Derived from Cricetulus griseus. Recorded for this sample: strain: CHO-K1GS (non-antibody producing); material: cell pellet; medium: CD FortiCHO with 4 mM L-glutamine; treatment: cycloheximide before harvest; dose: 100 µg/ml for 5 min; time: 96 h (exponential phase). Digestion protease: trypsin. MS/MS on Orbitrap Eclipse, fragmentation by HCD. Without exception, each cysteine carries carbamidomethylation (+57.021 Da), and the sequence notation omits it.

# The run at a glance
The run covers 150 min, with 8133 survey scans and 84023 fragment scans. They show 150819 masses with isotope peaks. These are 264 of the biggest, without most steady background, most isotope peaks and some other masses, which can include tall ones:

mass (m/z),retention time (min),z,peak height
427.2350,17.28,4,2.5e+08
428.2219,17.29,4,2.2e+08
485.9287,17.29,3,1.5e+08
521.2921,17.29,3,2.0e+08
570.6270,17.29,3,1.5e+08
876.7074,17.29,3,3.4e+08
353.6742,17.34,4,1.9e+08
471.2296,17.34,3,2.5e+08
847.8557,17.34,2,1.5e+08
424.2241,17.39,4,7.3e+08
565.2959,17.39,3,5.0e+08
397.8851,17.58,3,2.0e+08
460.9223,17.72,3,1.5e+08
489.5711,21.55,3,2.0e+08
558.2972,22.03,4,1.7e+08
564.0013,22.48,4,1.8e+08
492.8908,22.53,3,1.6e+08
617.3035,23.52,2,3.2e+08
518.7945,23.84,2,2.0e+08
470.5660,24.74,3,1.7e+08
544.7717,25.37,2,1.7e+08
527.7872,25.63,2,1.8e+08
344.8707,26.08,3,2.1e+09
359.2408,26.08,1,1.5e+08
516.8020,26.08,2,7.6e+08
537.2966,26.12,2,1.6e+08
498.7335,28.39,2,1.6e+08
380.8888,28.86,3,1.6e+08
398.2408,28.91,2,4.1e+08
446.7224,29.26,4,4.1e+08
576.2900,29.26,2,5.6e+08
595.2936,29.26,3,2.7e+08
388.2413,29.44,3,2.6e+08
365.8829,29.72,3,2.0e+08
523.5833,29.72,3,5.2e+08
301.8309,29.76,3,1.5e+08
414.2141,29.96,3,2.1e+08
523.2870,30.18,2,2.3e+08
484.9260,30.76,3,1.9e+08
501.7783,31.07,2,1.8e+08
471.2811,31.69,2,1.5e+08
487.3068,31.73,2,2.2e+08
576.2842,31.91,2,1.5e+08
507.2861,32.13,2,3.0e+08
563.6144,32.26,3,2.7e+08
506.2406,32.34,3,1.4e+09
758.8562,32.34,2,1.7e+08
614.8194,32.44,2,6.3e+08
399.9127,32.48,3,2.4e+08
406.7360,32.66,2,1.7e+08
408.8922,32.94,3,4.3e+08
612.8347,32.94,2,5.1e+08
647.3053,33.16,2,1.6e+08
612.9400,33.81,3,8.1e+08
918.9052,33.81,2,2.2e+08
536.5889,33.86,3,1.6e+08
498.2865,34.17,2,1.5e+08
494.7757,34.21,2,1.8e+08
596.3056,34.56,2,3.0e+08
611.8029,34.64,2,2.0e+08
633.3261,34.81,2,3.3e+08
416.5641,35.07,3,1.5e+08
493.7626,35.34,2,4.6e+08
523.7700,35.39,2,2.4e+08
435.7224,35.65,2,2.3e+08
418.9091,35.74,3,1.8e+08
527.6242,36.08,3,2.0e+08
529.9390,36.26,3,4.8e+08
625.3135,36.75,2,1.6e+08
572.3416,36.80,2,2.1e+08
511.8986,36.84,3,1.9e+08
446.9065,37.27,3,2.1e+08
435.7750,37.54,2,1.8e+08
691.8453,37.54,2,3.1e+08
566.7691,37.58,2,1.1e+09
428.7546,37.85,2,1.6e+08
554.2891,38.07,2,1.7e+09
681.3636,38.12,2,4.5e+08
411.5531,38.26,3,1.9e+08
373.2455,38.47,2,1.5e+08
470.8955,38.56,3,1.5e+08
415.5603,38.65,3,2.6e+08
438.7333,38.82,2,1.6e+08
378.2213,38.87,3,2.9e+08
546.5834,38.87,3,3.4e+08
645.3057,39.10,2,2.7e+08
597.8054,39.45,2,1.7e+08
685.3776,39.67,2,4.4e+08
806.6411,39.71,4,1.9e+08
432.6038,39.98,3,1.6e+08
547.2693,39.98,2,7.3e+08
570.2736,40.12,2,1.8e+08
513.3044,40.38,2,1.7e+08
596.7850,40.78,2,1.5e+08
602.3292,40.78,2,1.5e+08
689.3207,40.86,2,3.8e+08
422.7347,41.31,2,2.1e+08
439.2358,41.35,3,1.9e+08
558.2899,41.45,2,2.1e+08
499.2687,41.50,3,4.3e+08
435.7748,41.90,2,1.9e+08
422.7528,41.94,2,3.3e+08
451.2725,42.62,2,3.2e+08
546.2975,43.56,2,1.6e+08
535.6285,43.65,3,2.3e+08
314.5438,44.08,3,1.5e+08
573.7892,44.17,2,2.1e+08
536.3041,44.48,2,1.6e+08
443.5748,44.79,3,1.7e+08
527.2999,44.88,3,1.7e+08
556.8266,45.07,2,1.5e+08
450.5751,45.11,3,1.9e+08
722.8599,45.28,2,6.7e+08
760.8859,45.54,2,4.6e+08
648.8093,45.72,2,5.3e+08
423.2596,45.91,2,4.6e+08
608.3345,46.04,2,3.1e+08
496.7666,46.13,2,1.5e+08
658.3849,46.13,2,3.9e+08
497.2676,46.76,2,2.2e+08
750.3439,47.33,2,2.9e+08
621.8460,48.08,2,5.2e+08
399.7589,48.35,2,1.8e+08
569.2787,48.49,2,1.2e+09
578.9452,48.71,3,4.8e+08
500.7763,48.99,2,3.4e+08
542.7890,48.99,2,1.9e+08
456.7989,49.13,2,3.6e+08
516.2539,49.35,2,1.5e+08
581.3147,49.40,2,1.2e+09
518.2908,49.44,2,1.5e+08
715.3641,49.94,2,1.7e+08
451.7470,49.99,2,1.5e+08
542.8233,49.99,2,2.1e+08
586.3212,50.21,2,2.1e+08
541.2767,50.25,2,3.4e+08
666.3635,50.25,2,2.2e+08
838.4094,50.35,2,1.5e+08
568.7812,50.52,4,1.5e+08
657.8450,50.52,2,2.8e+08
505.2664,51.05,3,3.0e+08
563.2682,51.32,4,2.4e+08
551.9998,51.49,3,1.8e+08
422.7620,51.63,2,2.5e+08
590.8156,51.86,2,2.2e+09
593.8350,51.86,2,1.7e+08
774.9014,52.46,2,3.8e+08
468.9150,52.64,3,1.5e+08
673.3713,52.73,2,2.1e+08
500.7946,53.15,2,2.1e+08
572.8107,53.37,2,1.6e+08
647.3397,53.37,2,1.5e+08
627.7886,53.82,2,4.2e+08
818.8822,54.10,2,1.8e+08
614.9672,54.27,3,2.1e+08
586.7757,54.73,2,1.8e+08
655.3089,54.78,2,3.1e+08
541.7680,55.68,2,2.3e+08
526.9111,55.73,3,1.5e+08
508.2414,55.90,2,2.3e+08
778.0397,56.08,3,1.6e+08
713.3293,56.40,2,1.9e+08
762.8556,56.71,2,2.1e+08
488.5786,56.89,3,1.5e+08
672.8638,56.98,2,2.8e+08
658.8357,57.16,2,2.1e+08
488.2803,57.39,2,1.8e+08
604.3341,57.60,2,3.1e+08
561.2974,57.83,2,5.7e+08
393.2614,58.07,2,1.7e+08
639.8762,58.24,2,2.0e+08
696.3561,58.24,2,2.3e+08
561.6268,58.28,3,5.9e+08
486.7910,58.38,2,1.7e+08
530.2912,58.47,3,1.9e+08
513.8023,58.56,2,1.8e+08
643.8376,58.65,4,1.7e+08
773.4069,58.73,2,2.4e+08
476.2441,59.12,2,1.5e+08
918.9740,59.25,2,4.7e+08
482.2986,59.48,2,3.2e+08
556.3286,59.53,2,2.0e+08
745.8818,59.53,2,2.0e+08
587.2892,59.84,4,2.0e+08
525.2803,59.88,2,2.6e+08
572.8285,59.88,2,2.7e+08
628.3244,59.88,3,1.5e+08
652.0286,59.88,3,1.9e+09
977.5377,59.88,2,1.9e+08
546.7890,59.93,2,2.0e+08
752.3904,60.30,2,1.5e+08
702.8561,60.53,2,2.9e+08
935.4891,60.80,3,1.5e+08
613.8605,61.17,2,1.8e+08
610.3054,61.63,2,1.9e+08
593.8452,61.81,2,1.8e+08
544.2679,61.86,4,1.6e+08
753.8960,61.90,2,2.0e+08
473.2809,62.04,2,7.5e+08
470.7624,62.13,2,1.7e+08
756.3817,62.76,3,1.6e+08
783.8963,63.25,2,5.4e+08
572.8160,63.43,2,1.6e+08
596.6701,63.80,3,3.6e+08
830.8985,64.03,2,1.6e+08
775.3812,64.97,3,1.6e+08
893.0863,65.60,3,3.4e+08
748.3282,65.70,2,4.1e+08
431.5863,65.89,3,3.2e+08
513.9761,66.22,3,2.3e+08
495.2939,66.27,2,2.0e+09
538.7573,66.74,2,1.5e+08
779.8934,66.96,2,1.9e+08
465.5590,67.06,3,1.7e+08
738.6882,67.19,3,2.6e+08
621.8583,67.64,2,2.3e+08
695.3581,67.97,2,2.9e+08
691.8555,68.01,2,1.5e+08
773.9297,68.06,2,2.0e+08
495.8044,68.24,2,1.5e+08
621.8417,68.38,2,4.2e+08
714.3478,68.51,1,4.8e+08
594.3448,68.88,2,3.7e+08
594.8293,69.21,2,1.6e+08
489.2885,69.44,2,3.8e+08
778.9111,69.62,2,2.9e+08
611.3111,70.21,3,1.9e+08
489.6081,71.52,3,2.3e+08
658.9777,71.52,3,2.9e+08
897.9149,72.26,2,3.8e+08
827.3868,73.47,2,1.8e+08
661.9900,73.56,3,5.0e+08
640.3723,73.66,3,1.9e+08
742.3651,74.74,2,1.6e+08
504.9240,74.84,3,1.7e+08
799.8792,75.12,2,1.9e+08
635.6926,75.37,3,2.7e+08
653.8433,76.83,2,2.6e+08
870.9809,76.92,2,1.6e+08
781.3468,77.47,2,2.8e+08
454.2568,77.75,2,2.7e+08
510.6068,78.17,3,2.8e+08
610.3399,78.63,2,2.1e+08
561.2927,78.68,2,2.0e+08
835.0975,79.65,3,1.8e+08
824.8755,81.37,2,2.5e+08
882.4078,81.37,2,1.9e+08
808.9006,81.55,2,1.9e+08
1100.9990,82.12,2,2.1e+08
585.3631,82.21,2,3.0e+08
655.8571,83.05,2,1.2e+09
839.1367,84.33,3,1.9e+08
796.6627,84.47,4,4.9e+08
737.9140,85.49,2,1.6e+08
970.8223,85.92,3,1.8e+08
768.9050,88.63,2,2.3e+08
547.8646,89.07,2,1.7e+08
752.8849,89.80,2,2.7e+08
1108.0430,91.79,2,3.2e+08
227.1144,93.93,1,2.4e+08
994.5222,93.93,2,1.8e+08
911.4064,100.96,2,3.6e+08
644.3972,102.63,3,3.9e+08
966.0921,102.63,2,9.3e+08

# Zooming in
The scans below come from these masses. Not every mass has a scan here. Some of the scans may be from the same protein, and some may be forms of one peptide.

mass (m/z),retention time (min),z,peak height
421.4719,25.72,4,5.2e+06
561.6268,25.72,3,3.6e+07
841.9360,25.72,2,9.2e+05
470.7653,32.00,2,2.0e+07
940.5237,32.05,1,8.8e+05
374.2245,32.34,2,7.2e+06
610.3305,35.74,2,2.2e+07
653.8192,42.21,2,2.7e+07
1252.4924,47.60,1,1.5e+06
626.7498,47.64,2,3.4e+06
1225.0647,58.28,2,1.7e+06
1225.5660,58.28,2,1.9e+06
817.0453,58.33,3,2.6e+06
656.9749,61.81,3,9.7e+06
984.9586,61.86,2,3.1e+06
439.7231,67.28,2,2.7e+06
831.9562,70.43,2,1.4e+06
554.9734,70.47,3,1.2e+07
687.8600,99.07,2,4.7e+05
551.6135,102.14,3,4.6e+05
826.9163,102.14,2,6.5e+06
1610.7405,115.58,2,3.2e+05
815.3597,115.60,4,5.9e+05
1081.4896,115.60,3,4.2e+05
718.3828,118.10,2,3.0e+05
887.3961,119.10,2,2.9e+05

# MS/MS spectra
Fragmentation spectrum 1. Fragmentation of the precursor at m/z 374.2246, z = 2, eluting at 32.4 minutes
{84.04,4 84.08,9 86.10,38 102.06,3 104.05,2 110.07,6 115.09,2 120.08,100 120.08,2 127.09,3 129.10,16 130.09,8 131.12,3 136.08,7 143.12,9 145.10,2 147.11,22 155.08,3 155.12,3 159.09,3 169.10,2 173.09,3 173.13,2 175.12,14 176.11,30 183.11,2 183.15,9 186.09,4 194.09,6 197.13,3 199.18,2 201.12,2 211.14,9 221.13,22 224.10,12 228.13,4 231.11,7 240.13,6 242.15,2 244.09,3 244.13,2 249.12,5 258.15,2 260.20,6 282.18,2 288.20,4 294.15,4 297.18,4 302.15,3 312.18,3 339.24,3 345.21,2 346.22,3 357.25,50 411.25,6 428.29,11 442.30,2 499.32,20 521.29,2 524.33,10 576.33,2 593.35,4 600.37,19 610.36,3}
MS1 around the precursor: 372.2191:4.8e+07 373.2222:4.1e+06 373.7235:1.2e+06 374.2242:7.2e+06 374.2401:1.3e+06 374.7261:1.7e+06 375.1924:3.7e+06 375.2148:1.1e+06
What it could be:
#1 FTAAPLK (almost certain, 99%)
Source protein: Metaxin-1 (Mtx1, A0A9J7J7U0)
Ions assigned: imm(K-17) 84.08; imm(L/I) 86.10; imm(F) 120.08; y1-18 129.10; y1-17 130.09; int(TA-28) 145.10; y1 147.11; int(TA-18) 155.08; int(AP) 169.10; int(TA) 173.09; int(PL-28) 183.15; int(PL) 211.14; a2 221.13; b2-18 231.11; int(AAP) 240.13; int(TAA) 244.13; b2 249.12; y2 260.20; int(APL) 282.18; b3-18 302.15; y3-18 339.24; y3 357.25; y4 428.29; y5 499.32; y6 600.37

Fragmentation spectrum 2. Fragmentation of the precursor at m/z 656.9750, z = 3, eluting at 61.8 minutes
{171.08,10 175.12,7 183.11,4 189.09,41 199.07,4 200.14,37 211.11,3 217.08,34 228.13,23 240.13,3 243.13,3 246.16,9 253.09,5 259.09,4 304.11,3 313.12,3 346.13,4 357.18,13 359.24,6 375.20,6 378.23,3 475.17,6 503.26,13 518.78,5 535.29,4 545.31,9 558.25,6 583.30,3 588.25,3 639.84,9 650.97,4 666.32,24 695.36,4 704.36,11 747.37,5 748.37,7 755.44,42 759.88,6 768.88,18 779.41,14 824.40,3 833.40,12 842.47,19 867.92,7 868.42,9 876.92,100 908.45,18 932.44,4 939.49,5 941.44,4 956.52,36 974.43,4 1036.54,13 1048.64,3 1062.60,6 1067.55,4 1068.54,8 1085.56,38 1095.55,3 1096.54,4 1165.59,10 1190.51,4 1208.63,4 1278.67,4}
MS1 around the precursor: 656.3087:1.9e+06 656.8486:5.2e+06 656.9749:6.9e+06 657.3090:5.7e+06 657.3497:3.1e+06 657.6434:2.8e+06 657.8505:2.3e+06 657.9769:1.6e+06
What it could be:
#1 SESEEELEKELYQEAR (almost certain, 99%)
Source protein: Metaxin-1 (Mtx1, A0A9J7J7U0)
Ions assigned: y1 175.12; a2 189.09; b2-18 199.07; b2 217.08; int(EL) 243.13; y2 246.16; int(EE) 259.09; b3 304.11; int(ESE) 346.13; y3 375.20; int(ESEE) 475.17; y4 503.26; y8(2+) 518.78; y9(2+) 583.30; y10(2+) 639.84; precursor-18(3+) 650.97; y5 666.32; y11-18(2+) 695.36; y11(2+) 704.36; y12-18(2+) 759.88; y12(2+) 768.88; y6 779.41; y13-18(2+) 824.40; y13(2+) 833.40; y14-18(2+) 867.92; y14-18(2+) isotope 868.42; y14(2+) 876.92; y7 908.45; y15-18(2+) 932.44; y15(2+) 941.44; y8 1036.54; y9 1165.59; b10 1190.51; y10 1278.67
Probable second peptide in the scan: NLENSPLGEALR [z=2] - b2 228.13; b3 357.18; y3 359.24; y5 545.31; b5 558.25; y7 755.44; y8 842.47; y9 956.52; y10 1085.56

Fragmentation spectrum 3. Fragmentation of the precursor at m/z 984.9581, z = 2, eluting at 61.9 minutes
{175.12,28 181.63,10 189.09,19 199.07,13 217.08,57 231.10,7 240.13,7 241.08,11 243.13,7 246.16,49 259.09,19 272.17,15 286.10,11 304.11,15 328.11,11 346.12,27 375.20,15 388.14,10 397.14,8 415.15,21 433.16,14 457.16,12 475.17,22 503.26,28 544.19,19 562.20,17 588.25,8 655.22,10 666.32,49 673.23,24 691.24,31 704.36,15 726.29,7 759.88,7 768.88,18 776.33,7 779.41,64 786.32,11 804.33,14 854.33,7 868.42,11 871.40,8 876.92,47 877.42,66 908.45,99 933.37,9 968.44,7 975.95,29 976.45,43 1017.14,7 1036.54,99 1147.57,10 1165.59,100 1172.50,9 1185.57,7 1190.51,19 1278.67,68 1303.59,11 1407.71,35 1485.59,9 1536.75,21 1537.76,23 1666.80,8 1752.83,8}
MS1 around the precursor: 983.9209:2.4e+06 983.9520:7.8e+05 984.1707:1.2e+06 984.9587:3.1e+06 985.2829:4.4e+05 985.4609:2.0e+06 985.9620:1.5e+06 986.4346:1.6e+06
The same neutral mass as scan 2, at another charge and at about the same time. Recurring here: that scan's y6, y7, y8, y9, y10, y11(2+), y12(2+) and y14(2+).
What it could be:
#1 SESEEELEKELYQEAR (almost certain, 99%)
Source protein: Metaxin-1 (Mtx1, A0A9J7J7U0)
Ions assigned: y1 175.12; a2 189.09; b2-18 199.07; b2 217.08; int(EE-28) 231.10; int(EE-18) 241.08; int(EL) 243.13; y2 246.16; int(EE) 259.09; b3-18 286.10; b3 304.11; int(ESE-18) 328.11; int(ESE) 346.12; y3 375.20; int(EEE) 388.14; b4-18 415.15; b4 433.16; int(ESEE) 475.17; y4 503.26; b5-18 544.19; b5 562.20; y5 666.32; b6-18 673.23; b6 691.24; y11(2+) 704.36; y12-18(2+) 759.88; y12(2+) 768.88; a7 776.33; y6 779.41; b7-18 786.32; b7 804.33; y14(2+) 876.92; y14(2+) isotope 877.42; y7 908.45; b8 933.37; precursor-18(2+) 975.95; precursor-17(2+) 976.45; y8 1036.54; y9-18 1147.57; y9 1165.59; b10-18 1172.50; b10 1190.51; y10 1278.67; b11 1303.59; y11 1407.71; y12 1536.75; y12 isotope 1537.76; y14 1752.83

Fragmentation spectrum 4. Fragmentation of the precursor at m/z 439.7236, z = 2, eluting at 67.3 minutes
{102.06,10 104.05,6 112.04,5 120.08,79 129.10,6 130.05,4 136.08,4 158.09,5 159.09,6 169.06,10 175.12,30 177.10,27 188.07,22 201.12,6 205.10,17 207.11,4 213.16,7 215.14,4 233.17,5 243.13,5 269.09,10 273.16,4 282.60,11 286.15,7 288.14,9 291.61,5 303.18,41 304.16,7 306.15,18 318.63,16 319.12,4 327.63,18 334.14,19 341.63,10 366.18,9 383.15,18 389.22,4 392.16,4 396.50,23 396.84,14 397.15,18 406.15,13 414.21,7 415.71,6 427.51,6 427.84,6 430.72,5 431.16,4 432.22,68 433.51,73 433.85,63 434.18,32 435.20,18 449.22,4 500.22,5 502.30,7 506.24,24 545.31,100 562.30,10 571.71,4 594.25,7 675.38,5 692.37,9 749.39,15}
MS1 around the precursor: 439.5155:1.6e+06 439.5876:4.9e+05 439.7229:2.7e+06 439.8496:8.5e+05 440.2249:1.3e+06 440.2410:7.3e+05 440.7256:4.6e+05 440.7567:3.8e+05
What it could be:
#1 (+42.01)-SGFLEGAR (almost certain, 99%)
Source protein: Transmembrane protein 50A (Tmem50a, A0A8C2N2P1)
Ions assigned: a1 102.06; imm(F) 120.08; b1 130.05; y1-17 158.09; b2-18 169.06; y1 175.12; int(GF-28) 177.10; int(GF) 205.10; int(LE-28) 215.14; int(LE) 243.13; y5(2+) 273.16; y3-17 286.15; y3 303.18; a3 306.15; b3 334.14; y4-18 414.21; precursor-18(2+) 430.72; y4 432.22; y5 545.31; y6 692.37; y7 749.39

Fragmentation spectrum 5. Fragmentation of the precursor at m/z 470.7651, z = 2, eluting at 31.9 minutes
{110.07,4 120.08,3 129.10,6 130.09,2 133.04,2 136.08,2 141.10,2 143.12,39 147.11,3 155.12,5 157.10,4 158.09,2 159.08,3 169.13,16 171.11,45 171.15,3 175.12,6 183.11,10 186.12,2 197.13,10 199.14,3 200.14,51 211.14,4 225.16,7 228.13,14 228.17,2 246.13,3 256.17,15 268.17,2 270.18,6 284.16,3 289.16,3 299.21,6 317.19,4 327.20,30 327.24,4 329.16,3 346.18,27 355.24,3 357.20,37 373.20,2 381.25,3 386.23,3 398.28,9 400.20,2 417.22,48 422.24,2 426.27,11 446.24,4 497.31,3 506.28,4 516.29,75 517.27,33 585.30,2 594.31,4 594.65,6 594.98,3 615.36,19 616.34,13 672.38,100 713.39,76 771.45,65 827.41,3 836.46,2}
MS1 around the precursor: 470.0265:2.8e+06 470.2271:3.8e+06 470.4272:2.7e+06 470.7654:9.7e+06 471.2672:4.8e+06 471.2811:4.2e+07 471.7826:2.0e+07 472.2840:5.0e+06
What it could be:
#1 NLPVAEAAR (almost certain, 99%)
Source protein: Catalase (Cat, G3GYY6)
Ions assigned: y1-17 158.09; y1 175.12; a2 200.14; b2 228.13; int(PVA) 268.17; y3 317.19; y7(2+) 357.20; int(LPVA) 381.25; y4 446.24; y5 517.27; y6 616.34; y7 713.39
Probable second peptide in the scan: AVVGVVAGGGR [z=2] - b2 171.11; b3 270.18; y3 289.16; b4 327.20; y4 346.18; y5 417.22; b5 426.27; y6 516.29; y7 615.36; y8 672.38; y9 771.45

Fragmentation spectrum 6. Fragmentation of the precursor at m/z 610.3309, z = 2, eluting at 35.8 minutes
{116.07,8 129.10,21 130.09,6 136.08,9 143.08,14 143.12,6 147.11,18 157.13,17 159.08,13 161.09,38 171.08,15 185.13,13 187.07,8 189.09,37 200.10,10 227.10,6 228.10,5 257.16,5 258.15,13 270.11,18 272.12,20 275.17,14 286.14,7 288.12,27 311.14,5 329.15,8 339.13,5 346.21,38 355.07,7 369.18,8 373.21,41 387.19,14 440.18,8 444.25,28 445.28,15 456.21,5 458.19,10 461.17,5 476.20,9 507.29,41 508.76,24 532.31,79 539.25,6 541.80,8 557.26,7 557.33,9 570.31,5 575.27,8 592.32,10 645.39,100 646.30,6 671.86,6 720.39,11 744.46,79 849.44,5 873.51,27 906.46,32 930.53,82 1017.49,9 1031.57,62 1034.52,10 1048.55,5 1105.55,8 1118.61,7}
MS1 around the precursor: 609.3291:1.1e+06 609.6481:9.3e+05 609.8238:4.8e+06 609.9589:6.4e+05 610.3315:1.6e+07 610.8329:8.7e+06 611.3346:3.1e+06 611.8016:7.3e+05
What it could be:
#1 TSTGEVISVAQK (almost certain, 99%)
Source protein: Metaxin-1 (Mtx1, A0A9J7J7U0)
Ions assigned: y1-18 129.10; y1-17 130.09; y1 147.11; int(TG) 159.08; a2 161.09; b2-18 171.08; int(GE) 187.07; b2 189.09; int(AQ) 200.10; y2-18 257.16; y2-17 258.15; int(TGE-18) 270.11; b3-18 272.12; y2 275.17; int(GEV) 286.14; int(TGE) 288.12; b4-18 329.15; y3 346.21; int(TGEV) 387.19; y4 445.28; b5-18 458.19; b5 476.20; y10-18(2+) 507.29; y5 532.31; b6-18 557.26; b6 575.27; y6 645.39; y7 744.46; y8 873.51; y9 930.53; y10 1031.57; y11 1118.61
Probable second peptide in the scan: LAQGEYIAPEK [z=2] - b2 185.13; y3 373.21; y4 444.25; y5 557.33; y6 720.39; y7 849.44; y8 906.46; y9 1034.52; y10 1105.55

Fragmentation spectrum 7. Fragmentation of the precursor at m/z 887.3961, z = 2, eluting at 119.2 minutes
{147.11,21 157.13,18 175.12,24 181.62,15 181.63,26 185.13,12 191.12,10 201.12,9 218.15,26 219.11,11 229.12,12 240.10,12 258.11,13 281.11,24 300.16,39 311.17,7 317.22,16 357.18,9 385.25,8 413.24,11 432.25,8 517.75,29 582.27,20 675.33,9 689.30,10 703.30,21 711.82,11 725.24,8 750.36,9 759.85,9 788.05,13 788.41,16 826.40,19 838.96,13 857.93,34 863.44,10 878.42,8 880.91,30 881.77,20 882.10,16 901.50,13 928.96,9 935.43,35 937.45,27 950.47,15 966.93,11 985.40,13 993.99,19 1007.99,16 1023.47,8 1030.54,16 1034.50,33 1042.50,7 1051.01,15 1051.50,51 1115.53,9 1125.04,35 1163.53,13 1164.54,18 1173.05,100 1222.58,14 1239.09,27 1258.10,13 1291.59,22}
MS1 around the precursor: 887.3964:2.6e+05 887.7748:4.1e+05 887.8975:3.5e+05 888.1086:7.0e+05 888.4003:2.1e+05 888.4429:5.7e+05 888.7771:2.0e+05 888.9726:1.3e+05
What it could be:
#1 NPVNYFAEVEQMAFD (highly likely, 85%)
Source protein: Catalase (Cat, G3GYY6)
Ions assigned: y2 281.11; b3 311.17; b8 935.43; b9 1034.50; b10 1163.53; b10 isotope 1164.54; b11 1291.59

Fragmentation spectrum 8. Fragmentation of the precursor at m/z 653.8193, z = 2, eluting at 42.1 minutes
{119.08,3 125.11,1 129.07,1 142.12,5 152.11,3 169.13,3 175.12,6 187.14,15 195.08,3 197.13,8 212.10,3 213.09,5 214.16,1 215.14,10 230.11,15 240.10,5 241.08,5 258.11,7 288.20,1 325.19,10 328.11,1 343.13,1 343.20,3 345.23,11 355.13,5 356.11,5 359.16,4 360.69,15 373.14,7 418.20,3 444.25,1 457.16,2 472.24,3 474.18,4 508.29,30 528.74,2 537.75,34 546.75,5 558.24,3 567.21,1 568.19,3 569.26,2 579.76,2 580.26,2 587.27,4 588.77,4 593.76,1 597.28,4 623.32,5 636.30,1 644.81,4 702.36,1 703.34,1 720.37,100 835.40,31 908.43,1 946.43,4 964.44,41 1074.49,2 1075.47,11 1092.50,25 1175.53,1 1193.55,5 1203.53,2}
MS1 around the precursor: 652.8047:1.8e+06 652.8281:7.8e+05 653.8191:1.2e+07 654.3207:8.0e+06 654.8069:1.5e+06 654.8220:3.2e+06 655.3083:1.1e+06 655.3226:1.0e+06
What it could be:
#1 LTQEDPDYGLR (almost certain, 99%)
Source protein: Catalase (Cat, G3GYY6)
Ions assigned: y1 175.12; a2 187.14; b2-18 197.13; int(TQ-18) 212.10; int(DP) 213.09; b2 215.14; int(TQ) 230.11; int(QE-18) 240.10; int(QE) 258.11; y2 288.20; b3-18 325.19; int(DPD) 328.11; b3 343.20; y3 345.23; int(QED-18) 355.13; int(TQE) 359.16; y6(2+) 360.69; int(QED) 373.14; y7(2+) 418.20; a4 444.25; int(EDPD) 457.16; b4 472.24; int(TQED) 474.18; y4 508.29; y9-18(2+) 537.75; y9(2+) 546.75; b5-18 569.26; b5 587.27; y10-17(2+) 588.77; y10(2+) 597.28; y5 623.32; precursor-18(2+) 644.81; y6-18 702.36; y6-17 703.34; y6 720.37; y7 835.40; y8-18 946.43; y8 964.44; y9-18 1074.49; y9-17 1075.47; y9 1092.50; y10-18 1175.53; y10 1193.55

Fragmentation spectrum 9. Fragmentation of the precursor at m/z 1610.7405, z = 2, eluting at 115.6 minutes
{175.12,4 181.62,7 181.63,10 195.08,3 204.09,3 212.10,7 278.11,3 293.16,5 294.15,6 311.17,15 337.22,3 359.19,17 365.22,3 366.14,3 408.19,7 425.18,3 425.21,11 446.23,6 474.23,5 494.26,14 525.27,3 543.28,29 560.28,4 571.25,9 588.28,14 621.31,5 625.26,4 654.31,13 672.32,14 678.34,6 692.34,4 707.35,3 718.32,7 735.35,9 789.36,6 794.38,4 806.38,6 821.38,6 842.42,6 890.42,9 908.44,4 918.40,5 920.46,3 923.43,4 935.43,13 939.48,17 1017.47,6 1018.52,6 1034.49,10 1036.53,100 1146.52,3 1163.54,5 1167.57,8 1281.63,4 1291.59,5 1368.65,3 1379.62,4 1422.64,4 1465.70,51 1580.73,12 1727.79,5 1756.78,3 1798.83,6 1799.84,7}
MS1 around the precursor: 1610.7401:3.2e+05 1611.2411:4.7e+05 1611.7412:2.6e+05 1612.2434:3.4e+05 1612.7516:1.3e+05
Against scan 7, this peptide measures about 1446.69 Da heavier. The peaks in common include scan 7's b3, b8, b9, b10 and b11. Moved by the same mass: scan 7's y2 to 1727.79 (y16 here).
What it could be:
#1 NPVNYFAEVEQMAFDPSNMPPGIEPSPDK (almost certain, 99%)
Source protein: Catalase (Cat, G3GYY6)
Ions assigned: b2-17 195.08; b2 212.10; int(NY) 278.11; b3-18 293.16; b3-17 294.15; b3 311.17; y3 359.19; int(PPGI) 365.22; b4-17 408.19; int(NYF) 425.18; b4 425.21; y4 446.23; int(PVNY) 474.23; int(PPGIE) 494.26; y5-18 525.27; y5 543.28; a5 560.28; b5-17 571.25; b5 588.28; int(PVNYF) 621.31; y6-18 654.31; y6 672.32; int(PVNYFA) 692.34; a6 707.35; b6-17 718.32; b6 735.35; b7-17 789.36; b7 806.38; y8 842.42; b8-17 918.40; b8 935.43; y9 939.48; b9-17 1017.47; y10-18 1018.52; b9 1034.49; y10 1036.53; b10 1163.54; y11 1167.57; b11 1291.59; y13 1368.65; b12 1422.64; y14 1465.70; y15 1580.73; y16 1727.79; y17 1798.83; y17 isotope 1799.84

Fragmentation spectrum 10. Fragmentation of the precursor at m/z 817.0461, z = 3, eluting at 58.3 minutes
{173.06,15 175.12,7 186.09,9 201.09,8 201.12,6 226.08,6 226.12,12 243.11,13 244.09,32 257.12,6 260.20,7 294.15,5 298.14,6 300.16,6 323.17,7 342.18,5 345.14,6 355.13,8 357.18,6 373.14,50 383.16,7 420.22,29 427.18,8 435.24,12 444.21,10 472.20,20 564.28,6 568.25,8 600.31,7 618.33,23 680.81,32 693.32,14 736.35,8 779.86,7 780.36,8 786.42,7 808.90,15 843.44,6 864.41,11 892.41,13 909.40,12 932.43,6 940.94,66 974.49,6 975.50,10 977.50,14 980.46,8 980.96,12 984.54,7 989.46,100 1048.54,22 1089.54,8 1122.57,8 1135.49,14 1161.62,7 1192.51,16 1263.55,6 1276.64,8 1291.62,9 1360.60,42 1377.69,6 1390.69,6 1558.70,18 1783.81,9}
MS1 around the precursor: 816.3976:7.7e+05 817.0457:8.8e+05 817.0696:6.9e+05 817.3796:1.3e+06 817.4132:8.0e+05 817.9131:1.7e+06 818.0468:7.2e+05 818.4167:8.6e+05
What it could be:
#1 DGAEVPPPQPTPAGPETDEEPYR (almost certain, 99%)
Source protein: Metaxin-1 (Mtx1, A0A9J7J7U0)
Ions assigned: b2 173.06; y1 175.12; int(AE) 201.09; b3-18 226.08; int(PQ) 226.12; b3 244.09; int(AEV) 300.16; int(PPQ) 323.17; a4 345.14; b4-18 355.13; int(GAEV) 357.18; b4 373.14; int(PPPQ) 420.22; y3 435.24; a5 444.21; b5 472.20; y4 564.28; y9(2+) 568.25; int(PPPQPT) 618.33; y12(2+) 680.81; y5 693.32; y14(2+) 779.86; y14(2+) isotope 780.36; y16(2+) 892.41; y7 909.40; y17(2+) 940.94; y18-18(2+) 980.46; y18-17(2+) 980.96; y18(2+) 989.46; y9 1135.49; y10 1192.51; y11 1263.55; y12 1360.60; y14 1558.70; y16 1783.81

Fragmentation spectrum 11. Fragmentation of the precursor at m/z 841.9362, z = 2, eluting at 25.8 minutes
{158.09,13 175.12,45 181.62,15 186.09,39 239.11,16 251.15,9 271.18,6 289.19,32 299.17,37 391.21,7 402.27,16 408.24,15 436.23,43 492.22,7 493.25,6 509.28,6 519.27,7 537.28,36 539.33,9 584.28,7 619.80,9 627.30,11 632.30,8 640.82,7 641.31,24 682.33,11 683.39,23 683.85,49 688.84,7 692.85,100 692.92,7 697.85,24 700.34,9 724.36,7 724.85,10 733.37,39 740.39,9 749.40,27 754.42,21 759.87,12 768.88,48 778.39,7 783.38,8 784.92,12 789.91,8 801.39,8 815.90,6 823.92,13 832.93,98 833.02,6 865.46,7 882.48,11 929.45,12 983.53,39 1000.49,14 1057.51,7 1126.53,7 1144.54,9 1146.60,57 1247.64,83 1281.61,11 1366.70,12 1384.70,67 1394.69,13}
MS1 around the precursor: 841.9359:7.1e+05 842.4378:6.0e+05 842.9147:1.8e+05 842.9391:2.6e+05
What it could be:
#1 NAIHTYTQAGSHLAAK (almost certain, 99%)
Source protein: Catalase (Cat, G3GYY6)
Ions assigned: a2 158.09; b2 186.09; int(HT) 239.11; int(IH) 251.15; a3 271.18; y3 289.19; b3 299.17; y4 402.27; a4 408.24; b4 436.23; a5 509.28; b5-18 519.27; b5 537.28; y5 539.33; b12-18(2+) 632.30; b12(2+) 641.31; b6-18 682.33; y7 683.39; y13-18(2+) 683.85; b13-18(2+) 688.84; y13(2+) 692.85; b13(2+) 697.85; b6 700.34; b14-18(2+) 724.36; b14-17(2+) 724.85; b14(2+) 733.37; y14-18(2+) 740.39; y14(2+) 749.40; y8 754.42; b15-18(2+) 759.87; b15(2+) 768.88; b7-18 783.38; y15(2+) 784.92; b7 801.39; precursor-18(2+) 832.93; y9-17 865.46; y9 882.48; b8 929.45; y10 983.53; b9 1000.49; b10 1057.51; b11-18 1126.53; b11 1144.54; y11 1146.60; y12 1247.64; b12 1281.61; y13-18 1366.70; y13 1384.70; b13 1394.69

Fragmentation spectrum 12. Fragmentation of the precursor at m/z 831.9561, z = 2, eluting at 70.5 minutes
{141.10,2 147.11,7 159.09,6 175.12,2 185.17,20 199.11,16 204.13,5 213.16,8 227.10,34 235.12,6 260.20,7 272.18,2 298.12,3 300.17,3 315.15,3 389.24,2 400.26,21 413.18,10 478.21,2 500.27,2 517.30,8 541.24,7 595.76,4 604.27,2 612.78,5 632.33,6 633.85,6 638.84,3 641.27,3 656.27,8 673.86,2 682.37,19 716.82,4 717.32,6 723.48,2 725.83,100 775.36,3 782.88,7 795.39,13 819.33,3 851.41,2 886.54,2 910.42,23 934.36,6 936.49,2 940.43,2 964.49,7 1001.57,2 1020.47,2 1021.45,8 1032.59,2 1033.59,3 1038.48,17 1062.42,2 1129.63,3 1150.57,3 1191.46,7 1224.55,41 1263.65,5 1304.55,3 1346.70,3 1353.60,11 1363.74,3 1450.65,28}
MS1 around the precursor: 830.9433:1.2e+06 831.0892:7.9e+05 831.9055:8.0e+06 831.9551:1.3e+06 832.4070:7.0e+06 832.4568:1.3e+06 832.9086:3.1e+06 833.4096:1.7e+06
What it could be:
#1 IWPHQDYPLIPVGK (almost certain, 99%)
Source protein: Catalase (Cat, G3GYY6)
Ions assigned: y1 147.11; imm(W) 159.09; y2 204.13; a2 272.18; b2 300.17; y4 400.26; b10(2+) 632.33; y11(2+) 633.85; y12-17(2+) 673.86; y12(2+) 682.37; y7 723.48; y8 886.54; b7 940.43; y9 1001.57; b8-17 1020.47; y10 1129.63; b9 1150.57; b10 1263.65; y12 1363.74
Probable second peptide in the scan: IVPEWQDYDQEIK [z=2] - b2 213.16; y2 260.20; y3 389.24; y4 517.30; y6 795.39; y7 910.42; y8 1038.48; y9 1224.55; y10 1353.60; y11 1450.65

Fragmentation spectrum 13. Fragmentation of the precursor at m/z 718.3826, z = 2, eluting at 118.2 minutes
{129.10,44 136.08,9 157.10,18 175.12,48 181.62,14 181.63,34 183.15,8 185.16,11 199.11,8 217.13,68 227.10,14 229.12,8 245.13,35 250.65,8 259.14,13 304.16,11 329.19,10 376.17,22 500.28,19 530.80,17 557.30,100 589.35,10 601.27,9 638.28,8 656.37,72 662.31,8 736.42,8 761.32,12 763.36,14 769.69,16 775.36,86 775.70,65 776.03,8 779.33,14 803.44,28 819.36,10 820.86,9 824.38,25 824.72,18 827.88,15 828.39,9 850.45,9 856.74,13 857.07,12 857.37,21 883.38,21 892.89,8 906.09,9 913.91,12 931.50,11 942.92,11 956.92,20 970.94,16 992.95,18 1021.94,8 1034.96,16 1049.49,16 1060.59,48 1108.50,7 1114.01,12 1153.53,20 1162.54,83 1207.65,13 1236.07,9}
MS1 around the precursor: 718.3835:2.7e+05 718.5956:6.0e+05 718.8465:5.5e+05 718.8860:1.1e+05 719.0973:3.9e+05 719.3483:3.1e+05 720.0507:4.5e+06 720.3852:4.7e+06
What it could be:
#1 MPFPLNFFLPGR (highly likely, 90%)
Source protein: Metaxin-1 (Mtx1, A0A9J7J7U0)
Ions assigned: y1 175.12; y3 329.19; b3 376.17; y9(2+) 530.80; y5 589.35; y6 736.42; y7 850.45; y9 1060.59; y10 1207.65

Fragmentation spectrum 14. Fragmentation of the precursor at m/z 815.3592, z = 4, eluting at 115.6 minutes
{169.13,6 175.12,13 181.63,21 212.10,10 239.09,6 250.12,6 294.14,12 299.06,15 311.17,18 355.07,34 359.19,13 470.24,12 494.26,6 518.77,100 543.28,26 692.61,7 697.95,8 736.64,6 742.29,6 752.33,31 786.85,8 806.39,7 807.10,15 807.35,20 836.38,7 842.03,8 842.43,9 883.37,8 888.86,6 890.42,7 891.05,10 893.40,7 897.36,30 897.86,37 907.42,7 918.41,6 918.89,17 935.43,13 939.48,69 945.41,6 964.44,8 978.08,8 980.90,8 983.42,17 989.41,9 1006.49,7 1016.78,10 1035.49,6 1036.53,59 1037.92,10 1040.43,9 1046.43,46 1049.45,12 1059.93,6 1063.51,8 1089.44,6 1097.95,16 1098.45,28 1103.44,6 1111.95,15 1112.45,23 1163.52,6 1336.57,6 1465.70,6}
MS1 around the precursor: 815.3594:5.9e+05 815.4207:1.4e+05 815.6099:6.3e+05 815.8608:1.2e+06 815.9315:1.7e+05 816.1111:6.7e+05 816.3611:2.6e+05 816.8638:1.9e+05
What it could be:
#1 NPVNYFAEVEQMAFDPSNMPPGIEPSPDK, carrying a calcium ion in place of two protons (+37.947 Da) at an undetermined site (about even, 40%)
Source protein: Catalase (Cat, G3GYY6), if the peptide is right
Ions assigned: b2 212.10; b3-17 294.14; b3 311.17; y3 359.19; y9(2+) 470.24; int(PPGIE) 494.26; y10(2+) 518.77; y5 543.28; y28(4+) 786.85; b7 806.39; y8 842.43; y16(2+) 883.37; b8-17 918.41; y17(2+) 918.89; b8 935.43; y9 939.48; y10 1036.53; y14 1465.70

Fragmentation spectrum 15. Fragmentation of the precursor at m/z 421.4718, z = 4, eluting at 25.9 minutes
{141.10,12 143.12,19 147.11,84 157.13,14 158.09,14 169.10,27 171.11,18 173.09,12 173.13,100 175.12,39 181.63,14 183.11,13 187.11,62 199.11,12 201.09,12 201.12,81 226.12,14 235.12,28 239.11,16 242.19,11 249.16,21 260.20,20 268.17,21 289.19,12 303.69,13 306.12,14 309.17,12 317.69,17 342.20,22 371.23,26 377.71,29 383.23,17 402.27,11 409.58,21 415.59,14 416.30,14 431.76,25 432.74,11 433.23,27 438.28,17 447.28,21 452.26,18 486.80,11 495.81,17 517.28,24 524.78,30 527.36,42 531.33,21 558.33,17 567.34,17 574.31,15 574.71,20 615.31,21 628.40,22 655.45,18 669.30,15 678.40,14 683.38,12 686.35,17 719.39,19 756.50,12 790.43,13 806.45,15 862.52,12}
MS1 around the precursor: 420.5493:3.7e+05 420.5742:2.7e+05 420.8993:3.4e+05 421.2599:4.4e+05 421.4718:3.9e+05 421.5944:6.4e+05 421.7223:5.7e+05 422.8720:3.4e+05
Same neutral mass as scan 11, in a different charge state and at about the same time. The peaks in common include that scan's y3, y4 and y7.
What it could be:
#1 NAIHTYTQAGSHLAAK (highly likely, 90%)
Source protein: Catalase (Cat, G3GYY6)
Ions assigned: y1 147.11; a2 158.09; y2-17 201.12; y3 289.19; y7(2+) 342.20; y8(2+) 377.71; y4 402.27; y9-18(2+) 432.74; y9-17(2+) 433.23; y7 683.38

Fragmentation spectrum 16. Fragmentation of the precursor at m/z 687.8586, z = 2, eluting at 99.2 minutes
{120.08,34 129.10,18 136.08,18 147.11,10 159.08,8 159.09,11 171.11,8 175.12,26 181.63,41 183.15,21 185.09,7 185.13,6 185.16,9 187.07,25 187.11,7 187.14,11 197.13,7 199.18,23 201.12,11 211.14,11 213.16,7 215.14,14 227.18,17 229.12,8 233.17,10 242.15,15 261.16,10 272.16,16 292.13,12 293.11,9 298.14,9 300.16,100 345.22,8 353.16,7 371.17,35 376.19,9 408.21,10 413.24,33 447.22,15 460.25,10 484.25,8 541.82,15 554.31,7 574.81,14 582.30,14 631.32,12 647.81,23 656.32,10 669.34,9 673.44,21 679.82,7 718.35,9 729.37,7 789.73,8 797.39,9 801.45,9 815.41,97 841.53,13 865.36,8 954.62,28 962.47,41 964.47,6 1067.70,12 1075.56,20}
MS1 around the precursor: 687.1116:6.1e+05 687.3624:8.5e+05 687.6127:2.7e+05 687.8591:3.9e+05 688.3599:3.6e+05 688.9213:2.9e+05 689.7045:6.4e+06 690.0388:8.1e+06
What it could be:
#1 DAILFPSFIHSQ (highly likely, 95%)
Source protein: Catalase (Cat, G3GYY6)
Ions assigned: imm(F) 120.08; a2 159.08; int(PS) 185.09; int(AI) 185.13; b2 187.07; int(IL-28) 199.18; int(IL) 227.18; int(LF-28) 233.17; int(LF) 261.16; a3 272.16; b3 300.16; y3-18 353.16; y3 371.17; y7(2+) 408.21; b4 413.24; y4 484.25; int(PSFIH) 582.30; y5 631.32; int(PSFIHS) 669.34; y6 718.35; y7-18 797.39; y7 815.41; y8 962.47; y9 1075.56

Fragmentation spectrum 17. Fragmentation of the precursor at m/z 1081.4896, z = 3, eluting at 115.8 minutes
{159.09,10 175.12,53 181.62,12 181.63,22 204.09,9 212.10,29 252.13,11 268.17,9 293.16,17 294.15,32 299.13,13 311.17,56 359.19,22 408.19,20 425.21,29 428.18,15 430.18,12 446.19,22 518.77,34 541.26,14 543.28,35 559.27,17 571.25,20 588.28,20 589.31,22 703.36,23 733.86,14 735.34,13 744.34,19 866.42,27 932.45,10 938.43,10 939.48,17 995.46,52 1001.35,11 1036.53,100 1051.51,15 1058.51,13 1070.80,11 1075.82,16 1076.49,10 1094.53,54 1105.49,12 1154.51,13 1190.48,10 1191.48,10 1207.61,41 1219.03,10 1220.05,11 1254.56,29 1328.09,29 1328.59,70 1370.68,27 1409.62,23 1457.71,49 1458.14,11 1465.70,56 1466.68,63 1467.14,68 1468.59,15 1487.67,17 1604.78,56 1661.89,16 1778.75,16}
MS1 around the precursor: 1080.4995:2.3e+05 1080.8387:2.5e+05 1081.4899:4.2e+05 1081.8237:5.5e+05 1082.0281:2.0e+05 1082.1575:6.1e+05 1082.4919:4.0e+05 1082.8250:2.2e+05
What it could be:
#1 NPVNYFAEVEQMAFDPSNMPPGIEPSPDK and a sodium ion in place of a proton (+21.982 Da), position not fixed by the fragments (about even, 40%)
Source protein: Catalase (Cat, G3GYY6), if the peptide is right
Ions assigned: b2 212.10; int(PPG) 252.13; int(PGI) 268.17; b3-18 293.16; b3-17 294.15; int(PSN) 299.13; b3 311.17; y3 359.19; b4-17 408.19; b4 425.21; int(PSNM) 430.18; y10(2+) 518.77; y5 543.28; b5-17 571.25; b5 588.28; b6 735.34; y9 939.48; y10 1036.53; precursor-17(3+) 1075.82; y21(2+) 1154.51; y22(2+) 1219.03; y23(2+) 1254.56; y24(2+) 1328.09; y24(2+) isotope 1328.59; y25(2+) 1409.62; y26-17(2+) 1458.14; y14 1465.70

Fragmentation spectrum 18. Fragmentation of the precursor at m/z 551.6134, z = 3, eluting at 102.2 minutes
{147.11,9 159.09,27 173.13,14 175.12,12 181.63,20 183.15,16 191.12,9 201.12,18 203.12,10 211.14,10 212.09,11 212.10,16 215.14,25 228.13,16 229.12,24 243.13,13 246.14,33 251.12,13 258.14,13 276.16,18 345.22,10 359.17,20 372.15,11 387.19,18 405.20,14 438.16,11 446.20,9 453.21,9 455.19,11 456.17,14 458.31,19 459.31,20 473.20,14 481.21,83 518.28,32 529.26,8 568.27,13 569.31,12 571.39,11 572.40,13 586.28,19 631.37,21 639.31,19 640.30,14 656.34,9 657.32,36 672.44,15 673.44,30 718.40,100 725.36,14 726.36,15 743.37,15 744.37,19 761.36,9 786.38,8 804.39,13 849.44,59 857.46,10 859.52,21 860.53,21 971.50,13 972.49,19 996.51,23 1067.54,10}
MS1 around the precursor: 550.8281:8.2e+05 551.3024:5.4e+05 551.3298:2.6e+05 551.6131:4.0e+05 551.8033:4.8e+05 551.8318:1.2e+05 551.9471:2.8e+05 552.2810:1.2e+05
What it could be:
#1 QGADTLAFMSLLEEK (almost certain, 99%)
Source protein: Metaxin-1 (Mtx1, A0A9J7J7U0)
Ions assigned: y1 147.11; int(SL-28) 173.13; int(SL) 201.12; int(TL) 215.14; y2-18 258.14; y2 276.16; b4 372.15; y3-18 387.19; y3 405.20; b5-18 455.19; b5-17 456.17; b5 473.20; y4 518.28; b6-18 568.27; b6 586.28; y5 631.37; b7-18 639.31; b7 657.32; y6 718.40; y13-18(2+) 725.36; b8-18 786.38; b8 804.39; y7 849.44; y8 996.51; y9 1067.54
Probable second peptide in the scan: ELWTILLGR [z=2] - y1 175.12; b2 243.13; y3 345.22; y4 458.31; y5 571.39; y6 672.44

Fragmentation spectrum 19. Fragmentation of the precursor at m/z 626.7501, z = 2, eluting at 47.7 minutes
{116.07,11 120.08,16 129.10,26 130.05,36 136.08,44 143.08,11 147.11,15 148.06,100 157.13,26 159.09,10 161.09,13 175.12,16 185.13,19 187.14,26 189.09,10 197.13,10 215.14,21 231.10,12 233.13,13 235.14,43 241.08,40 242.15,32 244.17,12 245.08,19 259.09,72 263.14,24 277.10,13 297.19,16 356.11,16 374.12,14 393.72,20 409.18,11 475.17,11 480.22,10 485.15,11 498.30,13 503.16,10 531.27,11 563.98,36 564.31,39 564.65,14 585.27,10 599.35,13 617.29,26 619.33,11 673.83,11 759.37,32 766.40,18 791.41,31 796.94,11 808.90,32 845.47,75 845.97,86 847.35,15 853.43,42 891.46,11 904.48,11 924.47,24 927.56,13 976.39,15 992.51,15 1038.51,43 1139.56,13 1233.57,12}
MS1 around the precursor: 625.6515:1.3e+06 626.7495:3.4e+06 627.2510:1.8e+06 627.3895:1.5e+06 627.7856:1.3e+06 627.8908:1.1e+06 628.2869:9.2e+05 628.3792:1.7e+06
What it could be:
#1 ALGMTEEDEEE (almost certain, 99%)
Source protein: Metaxin-1 (Mtx1, A0A9J7J7U0)
Ions assigned: y1-18 130.05; y1 148.06; a2 157.13; b2 185.13; b3 242.15; y2-18 259.09; y2 277.10; int(EED-18) 356.11; int(EED) 374.12; int(TEED) 475.17; y4-18 503.16; b6-18 585.27; b8 847.35; b9 976.39

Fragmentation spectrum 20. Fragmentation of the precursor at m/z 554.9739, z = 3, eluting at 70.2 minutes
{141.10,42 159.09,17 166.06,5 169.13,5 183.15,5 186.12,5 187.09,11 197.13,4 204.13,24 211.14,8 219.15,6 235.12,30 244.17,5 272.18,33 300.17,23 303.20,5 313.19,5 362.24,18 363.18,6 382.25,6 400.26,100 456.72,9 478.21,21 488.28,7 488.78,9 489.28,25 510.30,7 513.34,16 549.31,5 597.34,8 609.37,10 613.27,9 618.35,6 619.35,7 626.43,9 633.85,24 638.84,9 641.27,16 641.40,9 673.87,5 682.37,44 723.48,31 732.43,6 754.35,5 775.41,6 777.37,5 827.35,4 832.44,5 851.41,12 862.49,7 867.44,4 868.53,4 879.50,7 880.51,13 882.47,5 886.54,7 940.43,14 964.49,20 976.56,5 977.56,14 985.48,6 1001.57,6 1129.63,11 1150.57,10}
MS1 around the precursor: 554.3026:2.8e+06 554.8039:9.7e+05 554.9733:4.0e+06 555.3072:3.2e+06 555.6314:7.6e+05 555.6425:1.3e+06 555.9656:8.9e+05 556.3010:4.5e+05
Same neutral mass as scan 12, in a different charge state and at about the same time. The peaks in common include that scan's y2, y4, y7, y8, y9, y10, y11(2+) and y12(2+).
What it could be:
#1 IWPHQDYPLIPVGK (almost certain, 99%)
Source protein: Catalase (Cat, G3GYY6)
Ions assigned: imm(W) 159.09; int(PV-28) 169.13; int(PL-28) 183.15; y2-18 186.12; int(PV) 197.13; y2 204.13; int(PL) 211.14; int(PH) 235.12; a2 272.18; b2 300.17; y3 303.20; y7(2+) 362.24; int(PHQ) 363.18; y4-18 382.25; y4 400.26; int(PHQD) 478.21; y5 513.34; y6 626.43; y11(2+) 633.85; int(PHQDY) 641.27; y12-17(2+) 673.87; y12(2+) 682.37; y7 723.48; y13(2+) 775.41; b6 777.37; y8 886.54; b7 940.43; y9 1001.57; y10 1129.63; b9 1150.57

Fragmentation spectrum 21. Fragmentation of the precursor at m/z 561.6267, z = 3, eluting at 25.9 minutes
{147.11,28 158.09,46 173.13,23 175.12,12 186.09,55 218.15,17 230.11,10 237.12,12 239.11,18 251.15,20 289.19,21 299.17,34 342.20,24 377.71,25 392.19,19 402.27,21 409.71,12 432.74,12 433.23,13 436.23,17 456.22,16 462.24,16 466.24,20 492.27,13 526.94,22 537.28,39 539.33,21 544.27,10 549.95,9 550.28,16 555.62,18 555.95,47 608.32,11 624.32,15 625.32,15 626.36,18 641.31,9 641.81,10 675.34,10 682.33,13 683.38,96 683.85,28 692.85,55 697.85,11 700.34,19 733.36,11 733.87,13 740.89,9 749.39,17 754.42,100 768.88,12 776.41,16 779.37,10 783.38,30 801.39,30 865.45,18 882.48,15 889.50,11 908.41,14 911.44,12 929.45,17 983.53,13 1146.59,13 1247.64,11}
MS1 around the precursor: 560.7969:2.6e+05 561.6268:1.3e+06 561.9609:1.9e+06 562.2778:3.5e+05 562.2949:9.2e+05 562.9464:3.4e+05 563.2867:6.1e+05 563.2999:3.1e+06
The same neutral mass as scan 15, in a different charge state and at about the same time. Shared peaks include scan 15's y1, y3, y4, y7, y7(2+) and y8(2+).
What it could be:
#1 NAIHTYTQAGSHLAAK (almost certain, 99%)
Source protein: Catalase (Cat, G3GYY6)
Ions assigned: y1 147.11; a2 158.09; b2 186.09; y2 218.15; int(TQ) 230.11; int(HT) 239.11; int(IH) 251.15; y3 289.19; b3 299.17; y7(2+) 342.20; y8(2+) 377.71; b7-18(2+) 392.19; y4 402.27; y9-18(2+) 432.74; y9-17(2+) 433.23; b4 436.23; b8-18(2+) 456.22; y13(3+) 462.24; y10(2+) 492.27; b5 537.28; y5 539.33; precursor-18(3+) 555.62; precursor-17(3+) 555.95; y12(2+) 624.32; y6 626.36; b12(2+) 641.31; b12(2+) isotope 641.81; b6-18 682.33; y7 683.38; y13-18(2+) 683.85; y13(2+) 692.85; b13(2+) 697.85; b6 700.34; b14(2+) 733.36; b14(2+) isotope 733.87; y14(2+) 749.39; y8 754.42; b15(2+) 768.88; b7-18 783.38; b7 801.39; y9-17 865.45; y9 882.48; b8-18 911.44; b8 929.45; y10 983.53; y11 1146.59; y12 1247.64

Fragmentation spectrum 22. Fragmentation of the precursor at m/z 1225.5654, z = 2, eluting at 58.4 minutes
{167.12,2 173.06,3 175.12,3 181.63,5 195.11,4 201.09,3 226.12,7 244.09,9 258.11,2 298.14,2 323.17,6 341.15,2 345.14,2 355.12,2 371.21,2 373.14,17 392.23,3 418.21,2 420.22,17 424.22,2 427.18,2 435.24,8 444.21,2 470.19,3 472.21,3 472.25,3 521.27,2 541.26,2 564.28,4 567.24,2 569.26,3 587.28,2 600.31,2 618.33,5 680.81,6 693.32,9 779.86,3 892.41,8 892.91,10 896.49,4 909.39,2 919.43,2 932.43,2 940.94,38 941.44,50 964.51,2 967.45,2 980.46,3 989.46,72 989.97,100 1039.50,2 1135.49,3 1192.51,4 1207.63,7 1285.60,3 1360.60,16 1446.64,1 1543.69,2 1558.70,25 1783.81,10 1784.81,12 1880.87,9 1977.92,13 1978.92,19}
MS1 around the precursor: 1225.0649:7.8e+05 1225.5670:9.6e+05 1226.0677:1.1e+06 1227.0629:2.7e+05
What it could be:
#1 DGAEVPPPQPTPAGPETDEEPYR picked at isotope +1 (almost certain, 99%)
Source protein: Metaxin-1 (Mtx1, A0A9J7J7U0)
Ions assigned: int(PP-28) 167.12; b2 173.06; y1 175.12; int(PP) 195.11; int(AE) 201.09; int(PQ) 226.12; b3 244.09; int(GAE) 258.11; int(PPQ) 323.17; a4 345.14; b4-18 355.12; b4 373.14; y3-17 418.21; int(PPPQ) 420.22; int(PQPT) 424.22; y3 435.24; a5 444.21; b5 472.21; int(PPQPT) 521.27; a6 541.26; y4 564.28; b6 569.26; int(PPPQPT) 618.33; y12(2+) 680.81; y5 693.32; y14(2+) 779.86; y16(2+) 892.41; y16(2+) isotope 892.91; y7 909.39; y17-17(2+) 932.43; y17(2+) 940.94; y17(2+) isotope 941.44; y18-18(2+) 980.46; y18(2+) 989.46; y18(2+) isotope 989.97; y9 1135.49; y10 1192.51; y12 1360.60; y14 1558.70; y16 1783.81; y16 isotope 1784.81; y17 1880.87; y18 1977.92; y18 isotope 1978.92

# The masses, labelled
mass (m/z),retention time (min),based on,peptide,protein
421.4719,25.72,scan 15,NAIHTYTQAGSHLAAK,Cat
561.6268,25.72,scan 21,NAIHTYTQAGSHLAAK,Cat
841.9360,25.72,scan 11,NAIHTYTQAGSHLAAK,Cat
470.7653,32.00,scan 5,NLPVAEAAR,Cat
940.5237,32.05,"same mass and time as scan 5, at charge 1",NLPVAEAAR,Cat
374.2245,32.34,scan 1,FTAAPLK,Mtx1
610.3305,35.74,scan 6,TSTGEVISVAQK,Mtx1
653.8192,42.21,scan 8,LTQEDPDYGLR,Cat
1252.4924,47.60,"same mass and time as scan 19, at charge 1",ALGMTEEDEEE,Mtx1
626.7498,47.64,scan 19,ALGMTEEDEEE,Mtx1
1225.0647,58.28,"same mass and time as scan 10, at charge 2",DGAEVPPPQPTPAGPETDEEPYR,Mtx1
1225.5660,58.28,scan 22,DGAEVPPPQPTPAGPETDEEPYR picked at isotope +1,Mtx1
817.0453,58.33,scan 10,DGAEVPPPQPTPAGPETDEEPYR,Mtx1
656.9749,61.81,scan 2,SESEEELEKELYQEAR,Mtx1
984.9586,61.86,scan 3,SESEEELEKELYQEAR,Mtx1
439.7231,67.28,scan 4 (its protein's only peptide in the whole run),(+42.01)-SGFLEGAR,Tmem50a (rests on one peptide)
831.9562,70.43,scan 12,IWPHQDYPLIPVGK,Cat
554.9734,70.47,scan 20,IWPHQDYPLIPVGK,Cat
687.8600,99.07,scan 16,DAILFPSFIHSQ,Cat
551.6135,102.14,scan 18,QGADTLAFMSLLEEK,Mtx1
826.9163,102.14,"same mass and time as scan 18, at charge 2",QGADTLAFMSLLEEK,Mtx1
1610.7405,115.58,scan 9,NPVNYFAEVEQMAFDPSNMPPGIEPSPDK,Cat
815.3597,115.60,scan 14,"NPVNYFAEVEQMAFDPSNMPPGIEPSPDK plus a calcium ion in place of two protons (+37.947 Da), site not determined (only a guess)","Cat, if the peptide is right"
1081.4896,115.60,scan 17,"NPVNYFAEVEQMAFDPSNMPPGIEPSPDK, carrying a sodium ion in place of a proton (+21.982 Da) at an undetermined site (only a guess)","Cat, if the peptide is right"
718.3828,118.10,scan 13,MPFPLNFFLPGR,Mtx1
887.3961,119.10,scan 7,NPVNYFAEVEQMAFD,Cat

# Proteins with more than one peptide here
- Scans 1, 2, 3, 6, 10, 13, 18, 19 and 22: 7 peptides of Metaxin-1 (Mtx1, A0A9J7J7U0). These scans cover residues 214-220, 240-251, 271-285, 313-324, 342-357, 427-449 and 489-499 of its 499 residues.
- Scans 5, 7, 8, 9, 11, 12, 15, 16, 20 and 21: 7 peptides of Catalase (Cat, G3GYY6). These scans cover residues 185-196, 272-291, 330-343, 349-377 and 535-550 of its 555 residues. Scans 14 and 17 may belong here too.